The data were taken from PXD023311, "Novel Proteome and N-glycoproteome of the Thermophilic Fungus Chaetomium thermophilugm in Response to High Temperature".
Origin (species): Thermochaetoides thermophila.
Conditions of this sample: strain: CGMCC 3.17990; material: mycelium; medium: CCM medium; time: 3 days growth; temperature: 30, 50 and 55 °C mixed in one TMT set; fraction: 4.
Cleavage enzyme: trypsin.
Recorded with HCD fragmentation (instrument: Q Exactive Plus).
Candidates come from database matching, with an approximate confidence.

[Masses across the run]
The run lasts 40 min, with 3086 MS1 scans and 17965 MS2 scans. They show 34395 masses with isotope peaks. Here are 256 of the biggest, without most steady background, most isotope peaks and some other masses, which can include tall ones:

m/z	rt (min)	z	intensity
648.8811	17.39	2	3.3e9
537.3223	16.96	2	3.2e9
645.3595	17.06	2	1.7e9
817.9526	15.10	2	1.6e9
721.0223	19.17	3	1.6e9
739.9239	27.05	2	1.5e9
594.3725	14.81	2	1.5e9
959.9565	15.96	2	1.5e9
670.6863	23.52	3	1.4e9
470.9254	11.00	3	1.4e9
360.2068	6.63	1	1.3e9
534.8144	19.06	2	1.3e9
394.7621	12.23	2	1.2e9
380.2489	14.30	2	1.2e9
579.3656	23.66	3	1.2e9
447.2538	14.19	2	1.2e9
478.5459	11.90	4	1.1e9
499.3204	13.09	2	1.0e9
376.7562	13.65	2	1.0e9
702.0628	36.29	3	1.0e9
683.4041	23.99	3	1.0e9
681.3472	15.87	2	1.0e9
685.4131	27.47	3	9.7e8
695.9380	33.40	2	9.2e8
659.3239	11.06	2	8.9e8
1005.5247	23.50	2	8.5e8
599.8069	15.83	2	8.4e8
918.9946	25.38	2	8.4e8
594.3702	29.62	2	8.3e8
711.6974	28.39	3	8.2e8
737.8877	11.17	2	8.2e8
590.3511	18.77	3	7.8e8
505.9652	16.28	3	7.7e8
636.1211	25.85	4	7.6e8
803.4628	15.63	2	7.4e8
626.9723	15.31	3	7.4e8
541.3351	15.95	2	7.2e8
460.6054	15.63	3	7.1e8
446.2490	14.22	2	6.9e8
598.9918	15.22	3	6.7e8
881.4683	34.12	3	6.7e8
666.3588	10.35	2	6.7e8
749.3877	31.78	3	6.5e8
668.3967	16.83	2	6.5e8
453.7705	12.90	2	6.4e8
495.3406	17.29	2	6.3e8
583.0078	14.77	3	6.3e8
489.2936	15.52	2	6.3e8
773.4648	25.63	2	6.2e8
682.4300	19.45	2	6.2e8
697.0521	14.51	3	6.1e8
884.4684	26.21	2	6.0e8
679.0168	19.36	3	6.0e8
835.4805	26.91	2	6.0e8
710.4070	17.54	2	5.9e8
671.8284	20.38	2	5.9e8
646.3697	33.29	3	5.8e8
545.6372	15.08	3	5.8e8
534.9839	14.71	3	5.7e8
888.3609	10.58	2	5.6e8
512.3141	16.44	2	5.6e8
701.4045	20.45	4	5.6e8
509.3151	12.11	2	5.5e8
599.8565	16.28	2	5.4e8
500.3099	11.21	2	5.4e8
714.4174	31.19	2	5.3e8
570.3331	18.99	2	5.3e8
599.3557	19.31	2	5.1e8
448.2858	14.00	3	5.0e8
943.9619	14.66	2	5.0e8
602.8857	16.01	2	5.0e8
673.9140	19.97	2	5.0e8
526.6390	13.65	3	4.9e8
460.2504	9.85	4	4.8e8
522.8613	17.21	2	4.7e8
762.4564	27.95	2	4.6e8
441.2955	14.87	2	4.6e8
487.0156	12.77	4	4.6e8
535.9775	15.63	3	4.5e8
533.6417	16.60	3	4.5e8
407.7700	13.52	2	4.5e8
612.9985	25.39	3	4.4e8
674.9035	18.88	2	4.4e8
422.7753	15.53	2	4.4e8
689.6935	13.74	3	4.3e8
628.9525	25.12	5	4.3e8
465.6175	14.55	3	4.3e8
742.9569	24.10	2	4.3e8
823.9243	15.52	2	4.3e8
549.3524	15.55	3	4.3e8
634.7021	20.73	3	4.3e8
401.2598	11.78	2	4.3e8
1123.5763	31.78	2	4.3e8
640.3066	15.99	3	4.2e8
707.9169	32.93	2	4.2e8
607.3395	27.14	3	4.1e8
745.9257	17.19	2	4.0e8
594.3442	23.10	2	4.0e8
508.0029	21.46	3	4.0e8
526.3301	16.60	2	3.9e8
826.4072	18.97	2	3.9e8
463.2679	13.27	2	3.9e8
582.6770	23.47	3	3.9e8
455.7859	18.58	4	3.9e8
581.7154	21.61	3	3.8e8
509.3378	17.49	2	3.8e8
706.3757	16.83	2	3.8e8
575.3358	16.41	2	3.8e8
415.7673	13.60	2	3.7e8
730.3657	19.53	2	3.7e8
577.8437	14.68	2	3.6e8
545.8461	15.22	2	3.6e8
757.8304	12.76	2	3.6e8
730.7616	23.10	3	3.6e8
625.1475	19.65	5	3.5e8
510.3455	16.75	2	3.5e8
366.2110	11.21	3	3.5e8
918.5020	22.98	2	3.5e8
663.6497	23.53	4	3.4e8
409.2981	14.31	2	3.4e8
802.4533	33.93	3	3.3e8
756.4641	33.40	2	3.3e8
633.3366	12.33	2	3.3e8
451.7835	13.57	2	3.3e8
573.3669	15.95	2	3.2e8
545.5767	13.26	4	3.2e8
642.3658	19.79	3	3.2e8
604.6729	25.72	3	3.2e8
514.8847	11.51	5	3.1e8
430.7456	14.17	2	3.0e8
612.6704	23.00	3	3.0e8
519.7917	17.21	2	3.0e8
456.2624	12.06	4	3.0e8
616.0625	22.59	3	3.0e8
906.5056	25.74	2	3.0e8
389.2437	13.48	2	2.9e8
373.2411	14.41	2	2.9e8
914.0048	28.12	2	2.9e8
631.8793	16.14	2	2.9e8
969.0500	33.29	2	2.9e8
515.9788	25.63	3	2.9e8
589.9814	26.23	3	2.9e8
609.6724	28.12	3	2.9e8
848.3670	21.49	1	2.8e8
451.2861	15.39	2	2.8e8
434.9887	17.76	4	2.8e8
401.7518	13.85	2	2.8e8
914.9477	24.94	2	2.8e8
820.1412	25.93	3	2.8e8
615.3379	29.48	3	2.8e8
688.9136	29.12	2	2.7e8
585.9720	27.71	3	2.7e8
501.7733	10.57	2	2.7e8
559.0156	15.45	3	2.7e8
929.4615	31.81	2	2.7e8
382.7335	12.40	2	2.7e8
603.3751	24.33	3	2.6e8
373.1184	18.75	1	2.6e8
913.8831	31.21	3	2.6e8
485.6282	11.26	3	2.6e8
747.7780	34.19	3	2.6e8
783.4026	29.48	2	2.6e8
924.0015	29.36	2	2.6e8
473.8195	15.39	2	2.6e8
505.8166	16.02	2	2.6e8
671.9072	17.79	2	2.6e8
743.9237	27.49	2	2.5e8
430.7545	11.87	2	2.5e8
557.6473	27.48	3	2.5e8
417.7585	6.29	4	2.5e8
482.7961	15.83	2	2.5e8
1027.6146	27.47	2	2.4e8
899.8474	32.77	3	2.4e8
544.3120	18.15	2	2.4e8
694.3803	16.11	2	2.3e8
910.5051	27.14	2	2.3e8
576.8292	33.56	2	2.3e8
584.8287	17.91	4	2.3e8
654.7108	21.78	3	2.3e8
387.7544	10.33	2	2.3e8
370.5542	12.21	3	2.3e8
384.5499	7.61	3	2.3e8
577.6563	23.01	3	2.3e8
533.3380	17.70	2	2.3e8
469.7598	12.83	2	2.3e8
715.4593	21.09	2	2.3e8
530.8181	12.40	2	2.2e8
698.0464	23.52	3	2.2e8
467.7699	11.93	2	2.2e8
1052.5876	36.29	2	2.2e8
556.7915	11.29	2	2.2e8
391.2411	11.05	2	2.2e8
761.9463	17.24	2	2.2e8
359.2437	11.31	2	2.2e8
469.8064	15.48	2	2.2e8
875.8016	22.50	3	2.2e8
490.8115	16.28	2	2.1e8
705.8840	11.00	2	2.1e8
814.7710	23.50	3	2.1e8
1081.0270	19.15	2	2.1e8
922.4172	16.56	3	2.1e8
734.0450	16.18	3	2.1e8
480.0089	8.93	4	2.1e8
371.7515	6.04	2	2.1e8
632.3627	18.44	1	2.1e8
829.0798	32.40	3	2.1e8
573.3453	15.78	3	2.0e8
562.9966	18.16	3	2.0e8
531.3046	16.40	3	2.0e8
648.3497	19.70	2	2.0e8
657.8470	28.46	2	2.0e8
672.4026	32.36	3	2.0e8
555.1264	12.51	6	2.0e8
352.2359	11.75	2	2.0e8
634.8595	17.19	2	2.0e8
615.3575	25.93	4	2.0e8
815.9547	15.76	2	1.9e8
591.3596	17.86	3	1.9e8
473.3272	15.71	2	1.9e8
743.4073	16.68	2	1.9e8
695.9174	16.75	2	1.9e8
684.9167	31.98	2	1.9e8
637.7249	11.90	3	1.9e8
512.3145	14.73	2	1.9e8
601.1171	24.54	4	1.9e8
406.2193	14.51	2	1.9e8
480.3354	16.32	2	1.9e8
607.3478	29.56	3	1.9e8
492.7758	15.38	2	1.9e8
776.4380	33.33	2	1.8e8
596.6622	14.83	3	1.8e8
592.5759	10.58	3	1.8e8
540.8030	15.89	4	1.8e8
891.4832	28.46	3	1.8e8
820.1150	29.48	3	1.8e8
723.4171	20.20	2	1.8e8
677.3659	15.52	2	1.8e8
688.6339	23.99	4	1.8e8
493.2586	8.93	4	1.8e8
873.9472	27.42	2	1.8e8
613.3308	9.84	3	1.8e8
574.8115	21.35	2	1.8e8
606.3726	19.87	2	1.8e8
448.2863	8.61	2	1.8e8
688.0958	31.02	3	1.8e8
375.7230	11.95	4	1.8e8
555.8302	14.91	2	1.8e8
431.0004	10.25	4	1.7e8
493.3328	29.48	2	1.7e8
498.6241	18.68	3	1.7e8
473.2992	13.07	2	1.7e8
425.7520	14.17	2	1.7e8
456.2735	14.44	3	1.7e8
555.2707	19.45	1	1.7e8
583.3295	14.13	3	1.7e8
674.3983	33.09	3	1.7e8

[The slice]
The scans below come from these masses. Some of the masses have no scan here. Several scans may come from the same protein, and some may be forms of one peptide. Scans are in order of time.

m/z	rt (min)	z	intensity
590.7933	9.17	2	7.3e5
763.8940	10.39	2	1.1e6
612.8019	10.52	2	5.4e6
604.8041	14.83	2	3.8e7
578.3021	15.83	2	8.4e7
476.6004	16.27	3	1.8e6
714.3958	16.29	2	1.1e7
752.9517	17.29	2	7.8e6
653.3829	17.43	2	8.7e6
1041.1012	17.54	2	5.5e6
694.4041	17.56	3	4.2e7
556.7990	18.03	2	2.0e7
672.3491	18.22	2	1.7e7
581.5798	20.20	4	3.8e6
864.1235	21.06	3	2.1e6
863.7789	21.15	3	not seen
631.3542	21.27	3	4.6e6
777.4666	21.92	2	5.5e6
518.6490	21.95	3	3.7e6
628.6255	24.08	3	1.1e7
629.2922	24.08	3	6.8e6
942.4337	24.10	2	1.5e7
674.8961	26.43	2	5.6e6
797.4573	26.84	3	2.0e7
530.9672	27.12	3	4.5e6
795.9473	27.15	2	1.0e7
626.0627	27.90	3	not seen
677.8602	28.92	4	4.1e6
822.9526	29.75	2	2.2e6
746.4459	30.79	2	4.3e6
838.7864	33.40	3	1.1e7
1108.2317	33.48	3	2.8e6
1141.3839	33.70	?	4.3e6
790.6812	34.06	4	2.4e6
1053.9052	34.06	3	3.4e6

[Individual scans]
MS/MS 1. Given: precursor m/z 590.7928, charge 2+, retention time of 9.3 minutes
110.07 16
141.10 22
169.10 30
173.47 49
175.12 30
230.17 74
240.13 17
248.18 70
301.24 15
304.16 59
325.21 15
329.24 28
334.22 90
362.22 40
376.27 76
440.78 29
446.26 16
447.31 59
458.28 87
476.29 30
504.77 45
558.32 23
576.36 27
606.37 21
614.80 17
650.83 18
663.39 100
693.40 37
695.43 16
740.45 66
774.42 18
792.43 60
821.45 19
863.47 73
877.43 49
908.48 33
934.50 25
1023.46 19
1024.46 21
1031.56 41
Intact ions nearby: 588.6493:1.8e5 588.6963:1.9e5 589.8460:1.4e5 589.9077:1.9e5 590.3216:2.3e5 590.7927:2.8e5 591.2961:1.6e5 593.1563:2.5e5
Annotation: 175.12 y1, 230.17 tag ion, 301.24 a1, 304.16 y2, 329.24 b1, 877.43 b6
Candidate sequences: {"[TMT6plex]-VMQSSDER": "45%"}

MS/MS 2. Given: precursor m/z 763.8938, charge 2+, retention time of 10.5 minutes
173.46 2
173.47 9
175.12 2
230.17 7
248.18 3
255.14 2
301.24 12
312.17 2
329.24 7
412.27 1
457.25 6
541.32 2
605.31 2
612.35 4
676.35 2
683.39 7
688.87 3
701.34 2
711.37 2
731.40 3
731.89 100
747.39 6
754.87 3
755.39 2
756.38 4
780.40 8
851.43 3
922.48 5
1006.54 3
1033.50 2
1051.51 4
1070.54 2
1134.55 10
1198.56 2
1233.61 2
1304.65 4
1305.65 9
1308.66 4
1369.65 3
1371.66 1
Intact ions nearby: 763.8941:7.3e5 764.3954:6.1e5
Annotation: 175.12 y1, 230.17 tag ion, 255.14 y2-NH3, 301.24 a1, 312.17 y3-NH3, 329.24 b1, 412.27 b2-CH4SO, 457.25 y4, 541.32 b3-CH4SO, 605.31 b3, 612.35 b4-CH4SO, 676.35 b4, 683.39 b5-CH4SO, 731.89 precursor-CH4SO^2, 747.39 b5, 780.40 y7, 851.43 y8, 922.48 y9, 1006.54 b8-CH4SO, 1033.50 y10-H2O, 1051.51 y10, 1070.54 b8, 1134.55 y11-CH4SO, 1198.56 y11
Candidate sequences: {"[TMT6plex]-VM[Oxidation]EAAPPEQGPR": "99%"}

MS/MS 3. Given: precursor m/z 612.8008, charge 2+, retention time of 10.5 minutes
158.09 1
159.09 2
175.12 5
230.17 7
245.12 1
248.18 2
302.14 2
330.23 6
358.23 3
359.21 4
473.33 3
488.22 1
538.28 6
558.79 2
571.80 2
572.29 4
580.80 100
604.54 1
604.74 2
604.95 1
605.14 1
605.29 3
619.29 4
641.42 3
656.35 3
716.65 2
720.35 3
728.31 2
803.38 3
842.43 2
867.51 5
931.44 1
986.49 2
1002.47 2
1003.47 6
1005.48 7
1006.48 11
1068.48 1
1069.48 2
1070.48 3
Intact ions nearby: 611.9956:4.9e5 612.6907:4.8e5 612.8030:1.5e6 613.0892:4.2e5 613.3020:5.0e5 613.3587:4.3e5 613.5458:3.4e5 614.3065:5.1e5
Annotation: 158.09 y1-NH3, 159.09 imm. W, 175.12 y1, 230.17 tag ion, 245.12 y2-NH3, 302.14 y3-NH3, 330.23 a1, 358.23 b1, 488.22 y4-NH3, 580.80 precursor-CH4SO^2, 619.29 y5, 656.35 b4-CH4SO, 720.35 b4, 803.38 y7-CH4SO, 842.43 b5-CH4SO, 986.49 b7-CH4SO
Candidate sequences: {"[TMT6plex]-QM[Oxidation]TNWGSR": "90%"}

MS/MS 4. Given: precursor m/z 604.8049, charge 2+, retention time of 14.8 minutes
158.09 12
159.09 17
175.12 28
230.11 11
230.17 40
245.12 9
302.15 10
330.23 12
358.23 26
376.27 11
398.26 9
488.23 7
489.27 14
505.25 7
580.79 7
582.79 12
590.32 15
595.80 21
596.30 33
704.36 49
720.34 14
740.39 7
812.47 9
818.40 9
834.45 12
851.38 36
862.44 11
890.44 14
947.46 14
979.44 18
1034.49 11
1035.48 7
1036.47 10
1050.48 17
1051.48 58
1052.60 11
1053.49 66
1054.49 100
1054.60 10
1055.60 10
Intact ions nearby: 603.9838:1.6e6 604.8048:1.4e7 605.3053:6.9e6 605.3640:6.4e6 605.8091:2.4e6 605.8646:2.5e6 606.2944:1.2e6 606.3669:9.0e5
Relative to scan 3, the neutral mass is about 15.99 Da lighter. The peaks in common include scan 3's b1 and y1. Shifted by that mass: that scan's b4 to 704.36.
Annotation: 158.09 y1-NH3, 159.09 imm. W, 175.12 y1, 230.17 tag ion, 245.12 y2-NH3, 302.15 y3-NH3, 330.23 a1, 358.23 b1, 488.23 y4-NH3, 489.27 b2, 505.25 y4, 590.32 b3, 595.80 precursor-H2O^2, 596.30 precursor-NH3^2, 704.36 b4, 720.34 y6, 851.38 y7, 862.44 a5, 890.44 b5, 947.46 b6, 1034.49 b7
Candidate sequences: {"[TMT6plex]-QMTNWGSR": "99%"}

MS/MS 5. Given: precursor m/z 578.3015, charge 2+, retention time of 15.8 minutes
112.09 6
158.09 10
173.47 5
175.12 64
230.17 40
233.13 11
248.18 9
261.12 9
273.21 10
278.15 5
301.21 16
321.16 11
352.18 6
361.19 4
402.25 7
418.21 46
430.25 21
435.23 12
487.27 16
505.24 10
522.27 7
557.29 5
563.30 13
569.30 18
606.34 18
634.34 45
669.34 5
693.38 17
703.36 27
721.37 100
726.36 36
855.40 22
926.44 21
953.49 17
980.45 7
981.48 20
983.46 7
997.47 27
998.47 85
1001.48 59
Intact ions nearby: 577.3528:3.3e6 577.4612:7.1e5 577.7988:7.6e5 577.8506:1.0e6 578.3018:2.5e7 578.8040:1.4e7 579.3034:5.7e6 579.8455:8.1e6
Annotation: 112.09 imm. R-NH3, 158.09 y1-NH3, 175.12 y1, 230.17 tag ion, 233.13 PY-CO internal, 261.12 PY internal, 273.21 a1, 301.21 b1, 321.16 y2-NH3, 402.25 a2, 418.21 y3-NH3, 430.25 b2, 435.23 y3, 487.27 b3, 505.24 y4-NH3, 522.27 y4, 569.30 precursor-H2O^2, 606.34 a4, 634.34 b4, 669.34 y5, 693.38 a5, 703.36 b5-H2O, 721.37 b5, 726.36 y6, 855.40 y7, 953.49 a7, 981.48 b7
Candidate sequences: {"[TMT6plex]-AEGFSPYR": "99%"}

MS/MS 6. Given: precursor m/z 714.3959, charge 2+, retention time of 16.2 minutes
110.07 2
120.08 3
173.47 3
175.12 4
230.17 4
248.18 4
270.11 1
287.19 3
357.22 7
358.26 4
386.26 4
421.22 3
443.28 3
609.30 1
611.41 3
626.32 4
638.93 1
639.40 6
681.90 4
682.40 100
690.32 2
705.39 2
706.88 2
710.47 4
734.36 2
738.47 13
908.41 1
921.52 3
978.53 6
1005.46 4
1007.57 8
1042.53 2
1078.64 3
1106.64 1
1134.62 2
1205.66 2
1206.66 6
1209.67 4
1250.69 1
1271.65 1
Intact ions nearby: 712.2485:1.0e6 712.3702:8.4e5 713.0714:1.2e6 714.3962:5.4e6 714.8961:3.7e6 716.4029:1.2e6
Annotation: 175.12 y1, 230.17 tag ion, 270.11 PGD internal, 287.19 b1, 357.22 y3-CH4SO, 358.26 a2, 386.26 b2, 421.22 y3, 443.28 b3, 611.41 a5, 626.32 y6-CH4SO, 639.40 b5, 682.40 precursor-CH4SO^2, 690.32 y6, 705.39 precursor-H2O^2, 710.47 a6, 738.47 b6, 921.52 y9-CH4SO, 978.53 y10-CH4SO, 1007.57 b9, 1042.53 y10, 1078.64 a10, 1106.64 b10
Candidate sequences: {"[TMT6plex]-GVGPVVPGDVM[Oxidation]R": "99%"}

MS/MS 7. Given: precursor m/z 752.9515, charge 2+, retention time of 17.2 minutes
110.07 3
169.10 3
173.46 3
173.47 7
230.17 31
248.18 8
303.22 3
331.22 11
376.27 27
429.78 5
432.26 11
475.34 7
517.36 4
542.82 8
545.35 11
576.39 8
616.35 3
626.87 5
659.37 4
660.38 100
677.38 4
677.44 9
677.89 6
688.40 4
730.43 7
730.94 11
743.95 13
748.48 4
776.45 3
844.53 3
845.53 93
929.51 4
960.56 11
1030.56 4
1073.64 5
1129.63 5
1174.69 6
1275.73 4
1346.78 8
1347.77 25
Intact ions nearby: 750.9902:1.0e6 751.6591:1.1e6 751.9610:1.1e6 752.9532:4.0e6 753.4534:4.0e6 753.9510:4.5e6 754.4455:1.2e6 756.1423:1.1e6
Annotation: 169.10 PA internal, 230.17 tag ion, 303.22 a1, 331.22 b1, 376.27 y1, 432.26 b2, 475.34 y2, 517.36 a3, 545.35 b3, 576.39 y3, 660.38 b4, 677.44 y4, 743.95 precursor-H2O^2, 748.48 y5, 845.53 y6, 929.51 b7, 960.56 y7, 1030.56 b8, 1073.64 y8, 1129.63 b9, 1174.69 y9
Candidate sequences: {"[TMT6plex]-TTLDPATTVK[TMT6plex]": "99%"}

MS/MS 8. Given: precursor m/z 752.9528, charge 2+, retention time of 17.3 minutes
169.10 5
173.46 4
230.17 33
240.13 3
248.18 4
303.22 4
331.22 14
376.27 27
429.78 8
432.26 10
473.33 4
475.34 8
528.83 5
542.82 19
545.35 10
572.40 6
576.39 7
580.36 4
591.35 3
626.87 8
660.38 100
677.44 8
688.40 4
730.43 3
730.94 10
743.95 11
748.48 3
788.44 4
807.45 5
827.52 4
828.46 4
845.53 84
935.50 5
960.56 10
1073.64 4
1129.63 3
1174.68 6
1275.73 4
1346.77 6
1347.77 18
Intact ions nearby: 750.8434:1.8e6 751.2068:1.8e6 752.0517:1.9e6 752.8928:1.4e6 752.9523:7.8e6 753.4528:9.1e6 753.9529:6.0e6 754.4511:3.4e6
Same precursor as scan 7 and at about the same time. The peaks in common include that scan's y2, y3, y4, y5, y6, y7, y8 and y9.
Annotation: 169.10 PA internal, 230.17 tag ion, 303.22 a1, 331.22 b1, 376.27 y1, 432.26 b2, 475.34 y2, 545.35 b3, 576.39 y3, 660.38 b4, 677.44 y4, 743.95 precursor-H2O^2, 748.48 y5, 827.52 y6-H2O, 828.46 b6, 845.53 y6, 960.56 y7, 1073.64 y8, 1129.63 b9, 1174.68 y9
Candidate sequences: {"[TMT6plex]-TTLDPATTVK[TMT6plex]": "99%"}

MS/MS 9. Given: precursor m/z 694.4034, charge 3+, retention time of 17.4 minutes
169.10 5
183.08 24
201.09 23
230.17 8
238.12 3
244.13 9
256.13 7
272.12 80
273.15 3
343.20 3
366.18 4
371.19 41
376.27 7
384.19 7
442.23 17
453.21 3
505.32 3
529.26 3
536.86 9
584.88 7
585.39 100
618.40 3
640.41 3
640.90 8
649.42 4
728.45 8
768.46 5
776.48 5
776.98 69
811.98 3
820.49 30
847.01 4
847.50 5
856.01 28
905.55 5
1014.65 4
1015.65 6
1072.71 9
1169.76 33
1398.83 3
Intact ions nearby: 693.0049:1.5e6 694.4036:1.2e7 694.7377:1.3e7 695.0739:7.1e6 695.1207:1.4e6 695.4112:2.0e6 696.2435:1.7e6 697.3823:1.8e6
Annotation: 169.10 PA internal, 183.08 b2-H2O, 201.09 b2, 230.17 tag ion, 238.12 ASP-H2O internal, 244.13 a3, 256.13 ASP internal, 272.12 b3, 343.20 a4, 371.19 b4, 376.27 y1, 384.19 PASQ internal, 442.23 b5, 505.32 y2, 529.26 b6, 536.86 y5^2, 585.39 y6^2, 618.40 y3, 640.41 y7-H2O^2, 640.90 y7-NH3^2, 649.42 y7^2, 728.45 y9^2, 768.46 y10-NH3^2, 776.98 y10^2, 811.98 y11-NH3^2, 820.49 y11^2, 847.01 y12-H2O^2, 847.50 y12-NH3^2, 856.01 y12^2, 905.55 y13^2, 1072.71 y5, 1169.76 y6
Candidate sequences: {"[Acetyl]-SAAVASPASQPPK[TMT6plex]LEK[TMT6plex]": "99%"}

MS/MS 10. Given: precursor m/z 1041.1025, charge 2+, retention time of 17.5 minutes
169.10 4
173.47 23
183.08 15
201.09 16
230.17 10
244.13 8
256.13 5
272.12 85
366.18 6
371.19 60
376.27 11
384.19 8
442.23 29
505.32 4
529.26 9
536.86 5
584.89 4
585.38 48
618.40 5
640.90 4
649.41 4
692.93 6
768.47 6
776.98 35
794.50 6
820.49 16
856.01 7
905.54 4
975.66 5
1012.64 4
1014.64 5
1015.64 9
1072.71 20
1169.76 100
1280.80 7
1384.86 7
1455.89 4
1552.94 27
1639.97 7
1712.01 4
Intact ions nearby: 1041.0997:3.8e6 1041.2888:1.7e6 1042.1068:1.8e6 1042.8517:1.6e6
Same neutral mass as scan 9, at another charge and at about the same time. Shared peaks include that scan's y2, y3, y5, y6, y10^2, y11^2, y12^2 and y13^2.
Annotation: 169.10 PA internal, 183.08 b2-H2O, 201.09 b2, 230.17 tag ion, 244.13 a3, 256.13 ASP internal, 272.12 b3, 371.19 b4, 376.27 y1, 384.19 PASQ internal, 442.23 b5, 505.32 y2, 529.26 b6, 618.40 y3, 692.93 y8^2, 768.47 y10-NH3^2, 776.98 y10^2, 794.50 PPK[TMT6plex]LE internal, 820.49 y11^2, 856.01 y12^2, 905.54 y13^2, 975.66 y4, 1072.71 y5, 1169.76 y6, 1280.80 y7-NH3, 1384.86 y8, 1455.89 y9, 1552.94 y10, 1639.97 y11
Candidate sequences: {"[Acetyl]-SAAVASPASQPPK[TMT6plex]LEK[TMT6plex]": "99%"}

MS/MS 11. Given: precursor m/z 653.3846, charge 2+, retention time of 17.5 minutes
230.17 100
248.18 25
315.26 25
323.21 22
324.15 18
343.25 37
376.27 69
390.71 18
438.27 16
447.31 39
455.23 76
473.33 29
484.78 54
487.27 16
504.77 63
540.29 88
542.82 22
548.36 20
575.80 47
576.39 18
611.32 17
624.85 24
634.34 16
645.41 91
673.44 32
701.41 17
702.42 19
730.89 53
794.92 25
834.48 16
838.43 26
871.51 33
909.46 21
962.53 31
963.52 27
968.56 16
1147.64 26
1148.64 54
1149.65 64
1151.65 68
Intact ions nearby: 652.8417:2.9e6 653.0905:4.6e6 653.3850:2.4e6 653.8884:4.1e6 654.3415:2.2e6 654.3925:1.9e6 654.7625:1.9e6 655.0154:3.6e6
Annotation: 230.17 tag ion, 315.26 a1, 343.25 b1, 376.27 y1, 576.39 y3, 834.48 y5, 963.52 y6
Candidate sequences: {"[TMT6plex]-LEEESIK[TMT6plex]": "90%"}

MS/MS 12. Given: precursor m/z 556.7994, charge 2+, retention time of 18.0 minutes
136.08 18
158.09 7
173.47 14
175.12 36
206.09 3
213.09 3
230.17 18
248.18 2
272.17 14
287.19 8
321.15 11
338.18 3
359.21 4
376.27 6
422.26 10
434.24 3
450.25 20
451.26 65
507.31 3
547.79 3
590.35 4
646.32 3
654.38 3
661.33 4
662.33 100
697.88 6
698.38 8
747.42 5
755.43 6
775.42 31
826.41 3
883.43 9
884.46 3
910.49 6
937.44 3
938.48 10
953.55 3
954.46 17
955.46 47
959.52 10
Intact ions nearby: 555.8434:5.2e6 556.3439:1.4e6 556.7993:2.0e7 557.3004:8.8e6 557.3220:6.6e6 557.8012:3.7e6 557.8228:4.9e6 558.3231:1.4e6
Annotation: 136.08 imm. Y, 158.09 y1-NH3, 175.12 y1, 213.09 PD internal, 230.17 tag ion, 287.19 b1, 321.15 y2-NH3, 338.18 y2, 422.26 a2, 434.24 y3-NH3, 450.25 b2, 451.26 y3, 547.79 precursor-H2O^2, 646.32 y5-NH3, 662.33 b4, 747.42 a5, 775.42 b5, 826.41 y6, 910.49 a6, 938.48 b6
Candidate sequences: {"[TMT6plex]-GYPDLYR": "99%"}

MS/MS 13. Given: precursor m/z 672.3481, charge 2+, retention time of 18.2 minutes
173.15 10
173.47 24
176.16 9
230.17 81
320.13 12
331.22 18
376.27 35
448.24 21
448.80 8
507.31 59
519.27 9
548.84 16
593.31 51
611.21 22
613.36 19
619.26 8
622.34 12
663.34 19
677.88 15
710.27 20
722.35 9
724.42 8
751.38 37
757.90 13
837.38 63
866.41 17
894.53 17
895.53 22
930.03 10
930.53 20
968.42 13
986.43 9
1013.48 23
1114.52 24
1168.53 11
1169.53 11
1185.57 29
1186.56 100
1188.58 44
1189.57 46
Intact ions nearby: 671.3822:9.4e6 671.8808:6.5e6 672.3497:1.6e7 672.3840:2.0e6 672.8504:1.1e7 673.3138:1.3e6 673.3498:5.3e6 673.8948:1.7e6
Annotation: 230.17 tag ion, 331.22 b1, 376.27 y1, 507.31 y2, 593.31 b3, 622.34 y3, 663.34 precursor-H2O^2, 722.35 b4, 751.38 y4, 837.38 b5, 866.41 y5, 968.42 b6, 1013.48 y6
Candidate sequences: {"[TMT6plex]-TFDEDMK[TMT6plex]": "99%"}

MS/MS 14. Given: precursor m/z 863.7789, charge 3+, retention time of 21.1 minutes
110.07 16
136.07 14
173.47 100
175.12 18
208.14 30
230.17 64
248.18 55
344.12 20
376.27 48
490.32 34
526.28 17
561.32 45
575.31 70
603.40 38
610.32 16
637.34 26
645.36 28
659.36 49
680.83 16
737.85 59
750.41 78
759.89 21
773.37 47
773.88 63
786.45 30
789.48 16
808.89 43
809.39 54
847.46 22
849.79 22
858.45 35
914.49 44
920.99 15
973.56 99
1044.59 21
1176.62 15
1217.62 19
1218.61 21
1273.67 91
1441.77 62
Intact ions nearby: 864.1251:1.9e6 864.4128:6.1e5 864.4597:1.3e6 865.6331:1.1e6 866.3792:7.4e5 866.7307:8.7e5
Annotation: 230.17 tag ion, 376.27 y1, 490.32 y2, 603.40 y3, 680.83 b9^2, 737.85 b10^2, 773.37 b11^2, 773.88 b11^2 13C, 789.48 y4, 808.89 b12^2, 809.39 b12^2 13C, 847.46 b5, 973.56 y6, 1044.59 y7
Candidate sequences: {"[TMT6plex]-FRGEQPQC[Carbamidomethyl]QNAAPSWLNK[TMT6plex]": "98%"}

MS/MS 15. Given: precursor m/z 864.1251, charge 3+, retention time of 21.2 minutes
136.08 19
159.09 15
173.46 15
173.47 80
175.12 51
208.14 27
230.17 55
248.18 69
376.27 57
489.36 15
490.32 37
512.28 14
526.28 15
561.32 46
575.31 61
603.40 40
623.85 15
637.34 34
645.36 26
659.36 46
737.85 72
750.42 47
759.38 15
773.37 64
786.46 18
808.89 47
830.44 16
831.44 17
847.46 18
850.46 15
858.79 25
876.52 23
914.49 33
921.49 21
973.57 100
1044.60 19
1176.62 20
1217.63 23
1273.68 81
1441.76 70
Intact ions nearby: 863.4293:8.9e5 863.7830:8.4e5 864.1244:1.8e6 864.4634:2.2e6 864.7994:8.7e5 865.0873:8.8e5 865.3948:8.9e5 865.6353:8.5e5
Annotation: 159.09 imm. W, 230.17 tag ion, 376.27 y1, 490.32 y2, 603.40 y3, 737.85 b10^2, 773.37 b11^2, 808.89 b12^2, 847.46 b5, 876.52 y5, 973.57 y6, 1044.60 y7
Candidate sequences: {"[TMT6plex]-FRGEQPQC[Carbamidomethyl]QNAAPSWLNK[TMT6plex] via the M+1 peak": "90%"}

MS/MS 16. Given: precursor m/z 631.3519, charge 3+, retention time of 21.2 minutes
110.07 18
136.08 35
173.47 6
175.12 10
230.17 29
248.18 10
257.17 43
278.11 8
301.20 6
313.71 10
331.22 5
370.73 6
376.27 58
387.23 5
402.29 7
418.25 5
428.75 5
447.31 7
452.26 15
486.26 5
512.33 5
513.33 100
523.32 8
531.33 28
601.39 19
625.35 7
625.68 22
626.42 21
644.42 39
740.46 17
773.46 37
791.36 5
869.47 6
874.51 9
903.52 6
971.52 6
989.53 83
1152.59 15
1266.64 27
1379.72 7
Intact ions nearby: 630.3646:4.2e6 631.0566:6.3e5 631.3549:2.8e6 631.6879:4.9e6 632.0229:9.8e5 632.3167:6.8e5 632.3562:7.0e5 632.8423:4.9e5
Annotation: 110.07 imm. H, 136.08 imm. Y, 230.17 tag ion, 257.17 y2^2, 278.11 YN internal, 313.71 y3^2, 331.22 b1, 370.73 y4^2, 376.27 y1, 418.25 b2, 452.26 y5^2, 513.33 y2, 531.33 b3, 625.35 precursor-H2O^3, 625.68 precursor-NH3^3, 626.42 y3, 644.42 b4, 740.46 y4, 773.46 b5, 874.51 b6, 903.52 y5, 971.52 b7-H2O, 989.53 b7, 1152.59 b8, 1266.64 b9, 1379.72 b10
Candidate sequences: {"[TMT6plex]-TSLLETDYNIHK[TMT6plex]": "99%"}

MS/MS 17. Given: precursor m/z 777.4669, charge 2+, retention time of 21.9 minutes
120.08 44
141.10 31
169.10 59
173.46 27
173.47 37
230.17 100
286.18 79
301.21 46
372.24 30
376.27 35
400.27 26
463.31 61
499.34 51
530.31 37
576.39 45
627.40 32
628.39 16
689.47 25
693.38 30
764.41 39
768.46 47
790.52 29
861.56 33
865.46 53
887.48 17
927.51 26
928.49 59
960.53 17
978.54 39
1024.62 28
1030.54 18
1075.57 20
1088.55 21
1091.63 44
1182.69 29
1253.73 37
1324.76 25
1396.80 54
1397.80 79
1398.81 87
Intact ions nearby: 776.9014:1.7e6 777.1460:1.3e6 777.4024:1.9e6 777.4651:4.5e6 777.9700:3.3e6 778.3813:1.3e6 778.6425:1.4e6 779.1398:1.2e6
Annotation: 230.17 tag ion, 286.18 ATI internal, 301.21 b1, 372.24 b2, 376.27 y1, 463.31 y2, 530.31 b4, 576.39 y3, 689.47 y4, 693.38 b5, 764.41 b6, 768.46 precursor-H2O^2, 790.52 y5, 861.56 y6, 865.46 b7, 960.53 b8-H2O, 978.54 b8, 1024.62 y7, 1091.63 b9, 1182.69 y9, 1253.73 y10
Candidate sequences: {"[TMT6plex]-AAGTYATIISK[TMT6plex]": "99%"}

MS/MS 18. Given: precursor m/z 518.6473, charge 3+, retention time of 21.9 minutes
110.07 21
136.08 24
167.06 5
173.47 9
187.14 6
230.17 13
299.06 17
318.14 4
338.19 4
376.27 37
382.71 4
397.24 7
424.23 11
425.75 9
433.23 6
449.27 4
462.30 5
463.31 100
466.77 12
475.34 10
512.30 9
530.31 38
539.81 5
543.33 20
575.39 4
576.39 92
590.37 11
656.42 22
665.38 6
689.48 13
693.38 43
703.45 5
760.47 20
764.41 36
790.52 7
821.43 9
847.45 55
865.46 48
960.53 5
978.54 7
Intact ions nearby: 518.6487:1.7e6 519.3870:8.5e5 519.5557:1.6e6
The same neutral mass as scan 17, in a different charge state and at about the same time. Shared peaks include that scan's b6, b7, b8, y1, y2, y3, y4 and y5.
Annotation: 136.08 imm. Y, 230.17 tag ion, 376.27 y1, 463.31 y2, 512.30 b4-H2O, 530.31 b4, 576.39 y3, 665.38 a5, 689.48 y4, 693.38 b5, 764.41 b6, 790.52 y5, 847.45 b7-H2O, 865.46 b7, 960.53 b8-H2O, 978.54 b8
Candidate sequences: {"[TMT6plex]-AAGTYATIISK[TMT6plex]": "99%"}

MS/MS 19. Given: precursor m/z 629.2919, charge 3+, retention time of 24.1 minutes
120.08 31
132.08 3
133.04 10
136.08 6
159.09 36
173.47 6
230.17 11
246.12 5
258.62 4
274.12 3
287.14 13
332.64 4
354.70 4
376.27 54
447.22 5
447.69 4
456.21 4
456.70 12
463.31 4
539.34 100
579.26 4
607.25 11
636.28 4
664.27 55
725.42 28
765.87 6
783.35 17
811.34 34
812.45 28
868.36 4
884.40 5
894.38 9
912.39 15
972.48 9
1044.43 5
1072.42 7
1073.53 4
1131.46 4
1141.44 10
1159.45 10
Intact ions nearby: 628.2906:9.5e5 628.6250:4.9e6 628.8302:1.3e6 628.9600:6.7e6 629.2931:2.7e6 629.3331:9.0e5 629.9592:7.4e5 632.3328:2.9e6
Annotation: 120.08 imm. F, 133.04 imm. C(cam), 136.08 imm. Y, 159.09 imm. W, 230.17 tag ion, 246.12 SW-CO internal, 274.12 SW internal, 354.70 y3-NH3^2, 376.27 y1, 447.22 b2, 539.34 y2, 579.26 a3, 607.25 b3, 636.28 a4, 664.27 b4, 725.42 y3, 783.35 a5, 811.34 b5, 812.45 y4, 884.40 a6, 894.38 b6-H2O, 912.39 b6, 972.48 y5, 1044.43 a7, 1072.42 b7, 1073.53 y6, 1131.46 a8, 1141.44 b8-H2O, 1159.45 b8
Candidate sequences: {"[TMT6plex]-GC[Carbamidomethyl]C[Carbamidomethyl]GFTC[Carbamidomethyl]SWYK[TMT6plex] via the M+2 peak": "99%"}

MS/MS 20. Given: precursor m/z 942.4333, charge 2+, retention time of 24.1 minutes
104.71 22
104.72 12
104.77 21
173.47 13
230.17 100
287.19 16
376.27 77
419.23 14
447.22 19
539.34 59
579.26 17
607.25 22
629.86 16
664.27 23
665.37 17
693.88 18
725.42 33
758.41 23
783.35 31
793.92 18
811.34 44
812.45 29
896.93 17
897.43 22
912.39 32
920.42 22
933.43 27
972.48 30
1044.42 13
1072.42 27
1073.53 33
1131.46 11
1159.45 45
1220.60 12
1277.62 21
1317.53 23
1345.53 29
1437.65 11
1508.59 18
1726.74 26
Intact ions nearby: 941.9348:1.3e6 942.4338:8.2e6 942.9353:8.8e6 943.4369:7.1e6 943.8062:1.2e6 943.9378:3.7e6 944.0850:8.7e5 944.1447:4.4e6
Annotation: 230.17 tag ion, 287.19 b1, 376.27 y1, 419.23 a2, 447.22 b2, 539.34 y2, 579.26 a3, 607.25 b3, 664.27 b4, 725.42 y3, 783.35 a5, 811.34 b5, 812.45 y4, 912.39 b6, 933.43 precursor-H2O^2, 972.48 y5, 1044.42 a7, 1072.42 b7, 1073.53 y6, 1131.46 a8, 1159.45 b8, 1220.60 y7, 1277.62 y8, 1317.53 a9, 1345.53 b9, 1437.65 y9, 1508.59 b10
Candidate sequences: {"[TMT6plex]-GC[Carbamidomethyl]C[Carbamidomethyl]GFTC[Carbamidomethyl]SWYK[TMT6plex]": "99%"}

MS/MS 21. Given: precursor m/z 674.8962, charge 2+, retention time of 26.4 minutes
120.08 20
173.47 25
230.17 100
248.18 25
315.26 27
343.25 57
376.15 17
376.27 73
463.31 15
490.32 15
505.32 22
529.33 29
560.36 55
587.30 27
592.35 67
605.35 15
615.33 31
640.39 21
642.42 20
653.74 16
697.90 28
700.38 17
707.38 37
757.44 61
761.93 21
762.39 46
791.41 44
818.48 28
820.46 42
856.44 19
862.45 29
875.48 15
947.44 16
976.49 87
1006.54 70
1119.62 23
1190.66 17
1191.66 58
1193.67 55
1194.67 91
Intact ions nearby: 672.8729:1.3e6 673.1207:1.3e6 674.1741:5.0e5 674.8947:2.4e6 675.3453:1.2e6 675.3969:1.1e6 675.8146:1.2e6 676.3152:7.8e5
Annotation: 230.17 tag ion, 315.26 a1, 343.25 b1, 376.27 y1, 505.32 y2, 529.33 b2, 592.35 y3, 642.42 b3, 707.38 y4, 757.44 b4, 820.46 y5, 1006.54 y6
Candidate sequences: {"[TMT6plex]-LWLDSEK[TMT6plex]": "99%"}

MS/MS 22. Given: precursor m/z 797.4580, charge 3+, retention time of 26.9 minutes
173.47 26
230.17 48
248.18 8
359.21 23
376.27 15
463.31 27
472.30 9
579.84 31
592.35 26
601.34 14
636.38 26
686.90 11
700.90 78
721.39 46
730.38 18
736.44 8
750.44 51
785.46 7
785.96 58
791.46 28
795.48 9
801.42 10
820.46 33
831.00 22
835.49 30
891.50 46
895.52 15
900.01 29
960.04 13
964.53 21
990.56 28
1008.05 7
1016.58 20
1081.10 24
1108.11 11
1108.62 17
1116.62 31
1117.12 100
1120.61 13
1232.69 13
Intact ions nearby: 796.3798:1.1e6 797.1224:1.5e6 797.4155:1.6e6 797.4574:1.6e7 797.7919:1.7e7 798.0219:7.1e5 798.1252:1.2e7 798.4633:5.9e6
Annotation: 230.17 tag ion, 359.21 b1, 376.27 y1, 463.31 y2, 472.30 b2, 579.84 b6^2, 592.35 y3, 601.34 b3, 636.38 b7^2, 700.90 b8^2, 721.39 y4, 730.38 b4, 750.44 b9^2, 785.96 b10^2, 791.46 precursor-H2O^3, 795.48 y10^2, 801.42 b5, 820.46 y5, 831.00 y11^2, 835.49 b11^2, 891.50 y6, 895.52 y12^2, 900.01 b12^2, 960.04 y13^2, 964.53 b13^2, 990.56 y7, 1008.05 b14^2, 1016.58 y14^2, 1232.69 y9
Candidate sequences: {"[TMT6plex]-ELEEAK[TMT6plex]IEVAVEESK[TMT6plex]": "99%"}

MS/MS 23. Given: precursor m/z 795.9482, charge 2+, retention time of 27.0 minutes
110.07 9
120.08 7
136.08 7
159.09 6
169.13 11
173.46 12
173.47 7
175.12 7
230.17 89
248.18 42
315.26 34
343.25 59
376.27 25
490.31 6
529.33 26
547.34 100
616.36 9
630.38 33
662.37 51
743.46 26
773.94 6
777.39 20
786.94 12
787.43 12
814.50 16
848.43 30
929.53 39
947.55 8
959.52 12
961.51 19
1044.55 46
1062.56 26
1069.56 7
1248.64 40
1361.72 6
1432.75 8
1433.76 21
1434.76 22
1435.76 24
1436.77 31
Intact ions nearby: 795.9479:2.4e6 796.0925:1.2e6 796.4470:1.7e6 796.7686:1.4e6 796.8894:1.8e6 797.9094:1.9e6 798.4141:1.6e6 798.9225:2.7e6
Annotation: 159.09 imm. W, 230.17 tag ion, 315.26 a1, 343.25 b1, 376.27 y1, 529.33 b2, 547.34 y3, 630.38 b3, 662.37 y4, 743.46 b4, 777.39 y5, 786.94 precursor-H2O^2, 787.43 precursor-NH3^2, 814.50 b5, 848.43 y6, 929.53 b6, 961.51 y7, 1044.55 b7, 1062.56 y8, 1248.64 y9
Candidate sequences: {"[TMT6plex]-IWTLADN[Deamidated]GNK[TMT6plex]": "99%"}

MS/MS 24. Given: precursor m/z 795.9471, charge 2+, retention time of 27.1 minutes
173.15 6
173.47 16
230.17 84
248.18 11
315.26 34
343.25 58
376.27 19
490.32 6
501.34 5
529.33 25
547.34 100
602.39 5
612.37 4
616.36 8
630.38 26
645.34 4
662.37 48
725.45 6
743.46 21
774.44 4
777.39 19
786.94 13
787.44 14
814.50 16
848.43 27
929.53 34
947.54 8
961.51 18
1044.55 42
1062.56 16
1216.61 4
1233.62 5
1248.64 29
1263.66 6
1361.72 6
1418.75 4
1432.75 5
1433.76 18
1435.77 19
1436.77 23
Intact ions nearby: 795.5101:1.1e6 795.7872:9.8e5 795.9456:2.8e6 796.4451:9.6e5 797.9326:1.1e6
The same precursor as scan 23 and at about the same time. Shared peaks include that scan's y1, y3, y4, y5, y6, y7, y8 and y9.
Annotation: 230.17 tag ion, 315.26 a1, 343.25 b1, 376.27 y1, 490.32 y2, 501.34 a2, 529.33 b2, 547.34 y3, 602.39 a3, 612.37 b3-H2O, 630.38 b3, 645.34 y4-NH3, 662.37 y4, 725.45 b4-H2O, 743.46 b4, 777.39 y5, 786.94 precursor-H2O^2, 787.44 precursor-NH3^2, 814.50 b5, 848.43 y6, 929.53 b6, 961.51 y7, 1044.55 b7, 1062.56 y8, 1248.64 y9
Candidate sequences: {"[TMT6plex]-IWTLADN[Deamidated]GNK[TMT6plex]": "99%"}

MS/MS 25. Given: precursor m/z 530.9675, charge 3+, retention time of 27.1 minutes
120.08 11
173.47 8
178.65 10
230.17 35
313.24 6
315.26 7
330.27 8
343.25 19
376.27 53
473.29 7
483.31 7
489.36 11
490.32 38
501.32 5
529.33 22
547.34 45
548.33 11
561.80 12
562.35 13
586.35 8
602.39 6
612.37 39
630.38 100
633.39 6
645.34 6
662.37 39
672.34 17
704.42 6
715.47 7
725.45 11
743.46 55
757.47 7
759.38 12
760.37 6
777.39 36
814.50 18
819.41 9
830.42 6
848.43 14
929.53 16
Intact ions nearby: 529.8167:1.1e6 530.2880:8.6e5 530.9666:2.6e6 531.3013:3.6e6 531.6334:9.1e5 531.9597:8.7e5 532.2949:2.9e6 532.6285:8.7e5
Same neutral mass as scan 24, in a different charge state and at about the same time. Shared peaks include that scan's b5, b6, y1, y2, y3, y4, y5 and y6.
Annotation: 230.17 tag ion, 315.26 a1, 343.25 b1, 376.27 y1, 473.29 y2-NH3, 490.32 y2, 529.33 b2, 547.34 y3, 602.39 a3, 612.37 b3-H2O, 630.38 b3, 645.34 y4-NH3, 662.37 y4, 715.47 a4, 725.45 b4-H2O, 743.46 b4, 759.38 y5-H2O, 760.37 y5-NH3, 777.39 y5, 814.50 b5, 830.42 y6-H2O, 848.43 y6, 929.53 b6
Candidate sequences: {"[TMT6plex]-IWTLADN[Deamidated]GNK[TMT6plex]": "98%"}

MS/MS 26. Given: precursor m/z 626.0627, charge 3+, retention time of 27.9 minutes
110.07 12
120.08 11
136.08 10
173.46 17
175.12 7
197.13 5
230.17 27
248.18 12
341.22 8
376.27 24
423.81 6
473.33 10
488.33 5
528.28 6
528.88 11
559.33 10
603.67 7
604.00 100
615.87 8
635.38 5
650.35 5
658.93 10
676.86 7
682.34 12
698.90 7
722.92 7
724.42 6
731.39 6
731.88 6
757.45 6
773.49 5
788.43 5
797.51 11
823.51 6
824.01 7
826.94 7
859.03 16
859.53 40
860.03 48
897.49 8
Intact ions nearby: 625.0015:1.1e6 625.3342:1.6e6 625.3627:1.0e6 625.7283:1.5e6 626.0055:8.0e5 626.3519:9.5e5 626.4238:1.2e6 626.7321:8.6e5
Annotation: 230.17 tag ion, 376.27 y1, 423.81 y3^2, 488.33 y4^2, 559.33 b3, 658.93 y7^2
Candidate sequences: {"[TMT6plex]-TLDIVEELK[TMT6plex]K[TMT6plex] via the M+1 peak": "50%"}

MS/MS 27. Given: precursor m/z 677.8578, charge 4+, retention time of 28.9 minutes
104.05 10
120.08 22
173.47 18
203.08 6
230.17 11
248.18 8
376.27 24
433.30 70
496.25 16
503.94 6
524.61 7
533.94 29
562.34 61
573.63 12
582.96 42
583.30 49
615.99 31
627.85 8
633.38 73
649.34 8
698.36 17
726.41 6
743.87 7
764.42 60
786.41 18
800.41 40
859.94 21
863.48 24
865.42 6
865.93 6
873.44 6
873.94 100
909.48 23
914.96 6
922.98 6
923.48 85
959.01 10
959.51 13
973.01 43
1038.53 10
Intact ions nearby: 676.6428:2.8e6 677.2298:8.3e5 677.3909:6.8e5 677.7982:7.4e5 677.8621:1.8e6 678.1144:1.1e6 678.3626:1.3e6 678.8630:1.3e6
Annotation: 104.05 imm. M, 120.08 imm. F, 203.08 MA internal, 230.17 tag ion, 376.27 y1, 433.30 y2, 496.25 b10^3, 533.94 b11^3, 562.34 y3, 582.96 b12^3, 583.30 b12^3 13C, 615.99 b13^3, 633.38 y4, 726.41 b4, 743.87 b10^2, 764.42 y5, 800.41 b11^2, 863.48 y6, 873.94 b12^2, 914.96 b13-NH3^2, 923.48 b13^2, 973.01 b14^2, 1038.53 b15^2
Candidate sequences: {"[TMT6plex]-RPQDRDETVC[Carbamidomethyl]LFVVMAEGK[TMT6plex]": "99%"}

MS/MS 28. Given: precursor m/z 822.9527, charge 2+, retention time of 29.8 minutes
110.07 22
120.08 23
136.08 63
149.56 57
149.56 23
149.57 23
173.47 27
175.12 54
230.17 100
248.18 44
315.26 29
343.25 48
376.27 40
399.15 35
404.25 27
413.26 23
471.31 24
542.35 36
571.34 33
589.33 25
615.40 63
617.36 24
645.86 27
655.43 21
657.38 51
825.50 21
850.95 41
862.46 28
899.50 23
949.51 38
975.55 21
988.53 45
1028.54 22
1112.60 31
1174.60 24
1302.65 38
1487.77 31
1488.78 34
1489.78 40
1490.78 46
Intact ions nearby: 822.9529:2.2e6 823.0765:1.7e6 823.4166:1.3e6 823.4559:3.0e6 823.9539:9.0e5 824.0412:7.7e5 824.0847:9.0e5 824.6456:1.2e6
Annotation: 175.12 y1, 230.17 tag ion, 315.26 a1, 343.25 b1, 471.31 b2, 542.35 b3, 617.36 y5, 657.38 b4, 899.50 b6, 988.53 y8, 1028.54 b7, 1174.60 y10, 1302.65 y11
Candidate sequences: {"[TMT6plex]-IQADLEESLLER": "99%"}

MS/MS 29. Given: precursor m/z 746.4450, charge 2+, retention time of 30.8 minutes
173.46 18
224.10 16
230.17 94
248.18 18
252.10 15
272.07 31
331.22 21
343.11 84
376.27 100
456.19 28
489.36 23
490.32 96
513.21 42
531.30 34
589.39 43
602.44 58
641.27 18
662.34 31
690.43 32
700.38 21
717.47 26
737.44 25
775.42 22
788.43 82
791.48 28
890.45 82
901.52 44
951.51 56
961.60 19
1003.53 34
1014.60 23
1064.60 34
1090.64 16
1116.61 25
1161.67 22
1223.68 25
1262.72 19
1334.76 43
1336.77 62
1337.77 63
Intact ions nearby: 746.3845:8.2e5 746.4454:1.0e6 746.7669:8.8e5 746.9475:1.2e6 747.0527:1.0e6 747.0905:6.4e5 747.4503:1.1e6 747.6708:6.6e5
Annotation: 230.17 tag ion, 331.22 b1, 376.27 y1, 489.36 y2, 531.30 b3, 602.44 y3, 662.34 b4, 717.47 y4, 737.44 precursor-H2O^2, 775.42 b5, 890.45 b6, 961.60 y6, 1003.53 b7, 1090.64 y7, 1116.61 b8, 1161.67 y8
Candidate sequences: {"[TMT6plex]-TAEMIDLLK[TMT6plex]": "99%"}

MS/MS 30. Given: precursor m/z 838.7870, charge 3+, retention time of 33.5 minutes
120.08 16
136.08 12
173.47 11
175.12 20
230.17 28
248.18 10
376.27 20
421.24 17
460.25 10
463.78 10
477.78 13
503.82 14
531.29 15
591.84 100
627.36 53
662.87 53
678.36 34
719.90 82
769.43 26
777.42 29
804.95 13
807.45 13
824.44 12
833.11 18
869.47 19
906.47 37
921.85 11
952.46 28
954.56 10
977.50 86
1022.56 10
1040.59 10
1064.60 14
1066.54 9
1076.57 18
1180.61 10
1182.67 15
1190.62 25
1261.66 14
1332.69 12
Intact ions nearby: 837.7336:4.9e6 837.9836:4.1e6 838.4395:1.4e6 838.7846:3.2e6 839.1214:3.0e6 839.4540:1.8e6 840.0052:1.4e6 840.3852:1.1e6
Annotation: 120.08 imm. F, 175.12 y1, 230.17 tag ion, 421.24 b5^2, 460.25 y4, 477.78 b6^2, 531.29 y5, 591.84 b8^2, 627.36 b9^2, 662.87 b10^2, 678.36 y6, 719.90 b11^2, 769.43 b12^2, 777.42 y7, 804.95 b13^2, 824.44 b5-NH3, 833.11 precursor-NH3^3, 869.47 b14^2, 906.47 y8, 954.56 b6, 977.50 y9, 1076.57 y10, 1182.67 b8, 1190.62 y11, 1261.66 y12, 1332.69 y13
Candidate sequences: {"[TMT6plex]-RPETQILDAANVAEVFAGLDR": "99%"}

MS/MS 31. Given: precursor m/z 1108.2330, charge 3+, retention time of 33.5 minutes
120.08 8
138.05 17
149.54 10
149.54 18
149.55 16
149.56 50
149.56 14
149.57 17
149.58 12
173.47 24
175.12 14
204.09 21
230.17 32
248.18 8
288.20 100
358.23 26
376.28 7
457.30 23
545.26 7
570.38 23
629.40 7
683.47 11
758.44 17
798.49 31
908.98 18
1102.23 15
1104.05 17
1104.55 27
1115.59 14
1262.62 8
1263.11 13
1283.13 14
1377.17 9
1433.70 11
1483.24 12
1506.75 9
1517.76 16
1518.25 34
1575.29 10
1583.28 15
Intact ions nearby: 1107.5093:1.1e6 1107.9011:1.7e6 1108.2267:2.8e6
Annotation: 120.08 imm. F, 175.12 y1, 230.17 tag ion, 288.20 y2, 358.23 b1, 457.30 b2, 570.38 b3, 629.40 y5, 683.47 b4, 758.44 y6, 798.49 b5, 908.98 y13^2, 1102.23 precursor-NH3^3, 1104.05 y16^2, 1104.55 y16^2 13C, 1115.59 b8, 1517.76 b22^2, 1518.25 b22^2 13C
Candidate sequences: {"[TMT6plex]-QVLLDAMDFQDEK[TMT6plex]QAEEDELLDLR via the M+1 peak": "70%", "[TMT6plex]-QVLLDAMDFQ[Deamidated]DEK[TMT6plex]QAEEDELLDLR": "15%"}

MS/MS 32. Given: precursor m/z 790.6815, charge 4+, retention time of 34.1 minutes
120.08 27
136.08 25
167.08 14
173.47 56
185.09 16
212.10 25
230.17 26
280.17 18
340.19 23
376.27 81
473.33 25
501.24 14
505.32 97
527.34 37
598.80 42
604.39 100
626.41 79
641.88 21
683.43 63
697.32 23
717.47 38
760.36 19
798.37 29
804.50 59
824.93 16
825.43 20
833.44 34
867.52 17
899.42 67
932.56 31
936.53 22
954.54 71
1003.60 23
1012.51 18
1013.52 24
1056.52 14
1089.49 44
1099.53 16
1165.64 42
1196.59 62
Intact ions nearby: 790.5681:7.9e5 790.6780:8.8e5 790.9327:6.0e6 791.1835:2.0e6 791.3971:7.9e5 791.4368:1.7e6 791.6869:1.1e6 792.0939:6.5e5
Annotation: 120.08 imm. F, 136.08 imm. Y, 167.08 PS-H2O internal, 185.09 PS internal, 212.10 PN internal, 230.17 tag ion, 376.27 y1, 501.24 PAFNA internal, 505.32 y2, 527.34 b3, 604.39 y3, 626.41 b4, 683.43 b5, 717.47 y4, 804.50 y5, 867.52 b7, 932.56 y6, 936.53 b8-H2O, 954.54 b8, 1003.60 y7, 1165.64 b10
Candidate sequences: {"[TMT6plex]-SPLVGPSSPNPAFNAIYSQAQSLVEK[TMT6plex]": "99%"}

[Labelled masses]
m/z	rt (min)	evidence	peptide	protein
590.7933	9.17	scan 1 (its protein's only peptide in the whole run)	[TMT6plex]-VMQSSDER (only a guess)	Uncharacterized protein (G0S5N4), if the peptide is right (rests on one peptide)
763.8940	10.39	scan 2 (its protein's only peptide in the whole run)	[TMT6plex]-VM[Oxidation]EAAPPEQGPR	Serine/threonine-protein phosphatase 2A activator (G0SAI0) (rests on one peptide)
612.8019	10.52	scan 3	[TMT6plex]-QM[Oxidation]TNWGSR	Putative mitochondrial carrier protein (G0S028)
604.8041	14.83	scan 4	[TMT6plex]-QMTNWGSR	Putative mitochondrial carrier protein (G0S028)
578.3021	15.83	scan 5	[TMT6plex]-AEGFSPYR	CTHT_0061010
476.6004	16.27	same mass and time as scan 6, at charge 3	[TMT6plex]-GVGPVVPGDVM[Oxidation]R	Fumarylacetoacetase-like C-terminal domain-containing protein (G0SCC0)
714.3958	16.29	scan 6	[TMT6plex]-GVGPVVPGDVM[Oxidation]R	Fumarylacetoacetase-like C-terminal domain-containing protein (G0SCC0)
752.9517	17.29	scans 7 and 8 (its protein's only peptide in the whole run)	[TMT6plex]-TTLDPATTVK[TMT6plex]	R3H domain-containing protein (G0SDJ4) (rests on one peptide)
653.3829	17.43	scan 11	[TMT6plex]-LEEESIK[TMT6plex]	Actin cytoskeleton-regulatory complex protein PAN1 (G0S4R3)
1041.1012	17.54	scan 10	[Acetyl]-SAAVASPASQPPK[TMT6plex]LEK[TMT6plex]	Putative mitochondrial carrier protein (G0S028)
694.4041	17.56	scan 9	[Acetyl]-SAAVASPASQPPK[TMT6plex]LEK[TMT6plex]	Putative mitochondrial carrier protein (G0S028)
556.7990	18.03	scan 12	[TMT6plex]-GYPDLYR	Acetoacetate-CoA ligase-like protein (G0S6K2)
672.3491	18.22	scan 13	[TMT6plex]-TFDEDMK[TMT6plex]	Acetoacetate-CoA ligase-like protein (G0S6K2)
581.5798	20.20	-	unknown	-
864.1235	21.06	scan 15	[TMT6plex]-FRGEQPQC[Carbamidomethyl]QNAAPSWLNK[TMT6plex] via the M+1 peak	3-hydroxy-3-methylglutaryl coenzyme A reductase (G0SBZ0)
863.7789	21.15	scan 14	[TMT6plex]-FRGEQPQC[Carbamidomethyl]QNAAPSWLNK[TMT6plex]	3-hydroxy-3-methylglutaryl coenzyme A reductase (G0SBZ0)
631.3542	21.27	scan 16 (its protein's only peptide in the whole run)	[TMT6plex]-TSLLETDYNIHK[TMT6plex]	Capsule polysaccharide biosynthesis protein (G0SEL4) (rests on one peptide)
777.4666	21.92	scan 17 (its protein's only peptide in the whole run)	[TMT6plex]-AAGTYATIISK[TMT6plex]	Large ribosomal subunit protein uL2m (G0S0G9) (rests on one peptide)
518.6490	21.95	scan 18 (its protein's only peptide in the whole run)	[TMT6plex]-AAGTYATIISK[TMT6plex]	Large ribosomal subunit protein uL2m (G0S0G9) (rests on one peptide)
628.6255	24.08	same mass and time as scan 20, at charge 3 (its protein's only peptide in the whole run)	[TMT6plex]-GC[Carbamidomethyl]C[Carbamidomethyl]GFTC[Carbamidomethyl]SWYK[TMT6plex]	Uncharacterized protein (G0S9T5) (rests on one peptide)
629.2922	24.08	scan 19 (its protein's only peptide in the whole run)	[TMT6plex]-GC[Carbamidomethyl]C[Carbamidomethyl]GFTC[Carbamidomethyl]SWYK[TMT6plex] via the M+2 peak	Uncharacterized protein (G0S9T5) (rests on one peptide)
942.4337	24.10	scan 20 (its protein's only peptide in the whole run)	[TMT6plex]-GC[Carbamidomethyl]C[Carbamidomethyl]GFTC[Carbamidomethyl]SWYK[TMT6plex]	Uncharacterized protein (G0S9T5) (rests on one peptide)
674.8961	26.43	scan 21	[TMT6plex]-LWLDSEK[TMT6plex]	3-hydroxy-3-methylglutaryl coenzyme A reductase (G0SBZ0)
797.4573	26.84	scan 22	[TMT6plex]-ELEEAK[TMT6plex]IEVAVEESK[TMT6plex]	Fumarylacetoacetase-like C-terminal domain-containing protein (G0SCC0)
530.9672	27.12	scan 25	[TMT6plex]-IWTLADN[Deamidated]GNK[TMT6plex]	Actin cytoskeleton-regulatory complex protein PAN1 (G0S4R3)
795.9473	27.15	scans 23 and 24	[TMT6plex]-IWTLADN[Deamidated]GNK[TMT6plex]	Actin cytoskeleton-regulatory complex protein PAN1 (G0S4R3)
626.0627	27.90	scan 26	[TMT6plex]-TLDIVEELK[TMT6plex]K[TMT6plex] via the M+1 peak (uncertain)	Acetoacetate-CoA ligase-like protein (G0S6K2), if the peptide is right
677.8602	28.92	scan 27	[TMT6plex]-RPQDRDETVC[Carbamidomethyl]LFVVMAEGK[TMT6plex]	Acetoacetate-CoA ligase-like protein (G0S6K2)
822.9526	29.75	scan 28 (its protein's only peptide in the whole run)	[TMT6plex]-IQADLEESLLER	U3 small nucleolar RNA-associated protein 22 (G0S2E0) (rests on one peptide)
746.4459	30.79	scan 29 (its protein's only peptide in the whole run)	[TMT6plex]-TAEMIDLLK[TMT6plex]	Putative sit4-associating protein (G0S399) (rests on one peptide)
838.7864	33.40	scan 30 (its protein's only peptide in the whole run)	[TMT6plex]-RPETQILDAANVAEVFAGLDR	D3,D2-enoyl-CoA isomerase-like protein (G0S606) (rests on one peptide)
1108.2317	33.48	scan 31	[TMT6plex]-QVLLDAMDFQDEK[TMT6plex]QAEEDELLDLR via the M+1 peak (uncertain)	Actin cytoskeleton-regulatory complex protein PAN1 (G0S4R3)
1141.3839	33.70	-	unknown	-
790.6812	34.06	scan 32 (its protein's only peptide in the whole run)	[TMT6plex]-SPLVGPSSPNPAFNAIYSQAQSLVEK[TMT6plex]	Peroxin 22-like protein (G0RYM1) (rests on one peptide)
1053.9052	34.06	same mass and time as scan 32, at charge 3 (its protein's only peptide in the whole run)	[TMT6plex]-SPLVGPSSPNPAFNAIYSQAQSLVEK[TMT6plex]	Peroxin 22-like protein (G0RYM1) (rests on one peptide)

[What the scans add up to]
- Scans 3, 4, 9 and 10: 2 peptides of Putative mitochondrial carrier protein (CTHT_0008520, G0S028, Chaetomium thermophilum). These scans cover residues 2-17 and 184-191 of its 315 residues.
- Scans 6 and 22: 2 peptides of Fumarylacetoacetase-like C-terminal domain-containing protein (CTHT_0056680, G0SCC0, Chaetomium thermophilum). These scans cover residues 200-211 and 220-234 of its 242 residues.
- Scans 11, 23, 24, 25 and 31: 3 peptides of Actin cytoskeleton-regulatory complex protein PAN1 (CTHT_0023240, G0S4R3, Chaetomium thermophilum). These scans cover residues 477-486, 632-655 and 790-796 of its 1466 residues.
- Scans 12, 13 and 27: 3 peptides of Acetoacetate-CoA ligase-like protein (CTHT_0026510, G0S6K2, Chaetomium thermophilum). These scans cover residues 34-40 and 586-611 of its 688 residues. Scan 26 may belong here too.
- Scans 14, 15 and 21: 2 peptides of 3-hydroxy-3-methylglutaryl coenzyme A reductase (CTHT_0055290, G0SBZ0, Chaetomium thermophilum). These scans cover residues 11-28 and 876-882 of its 1175 residues.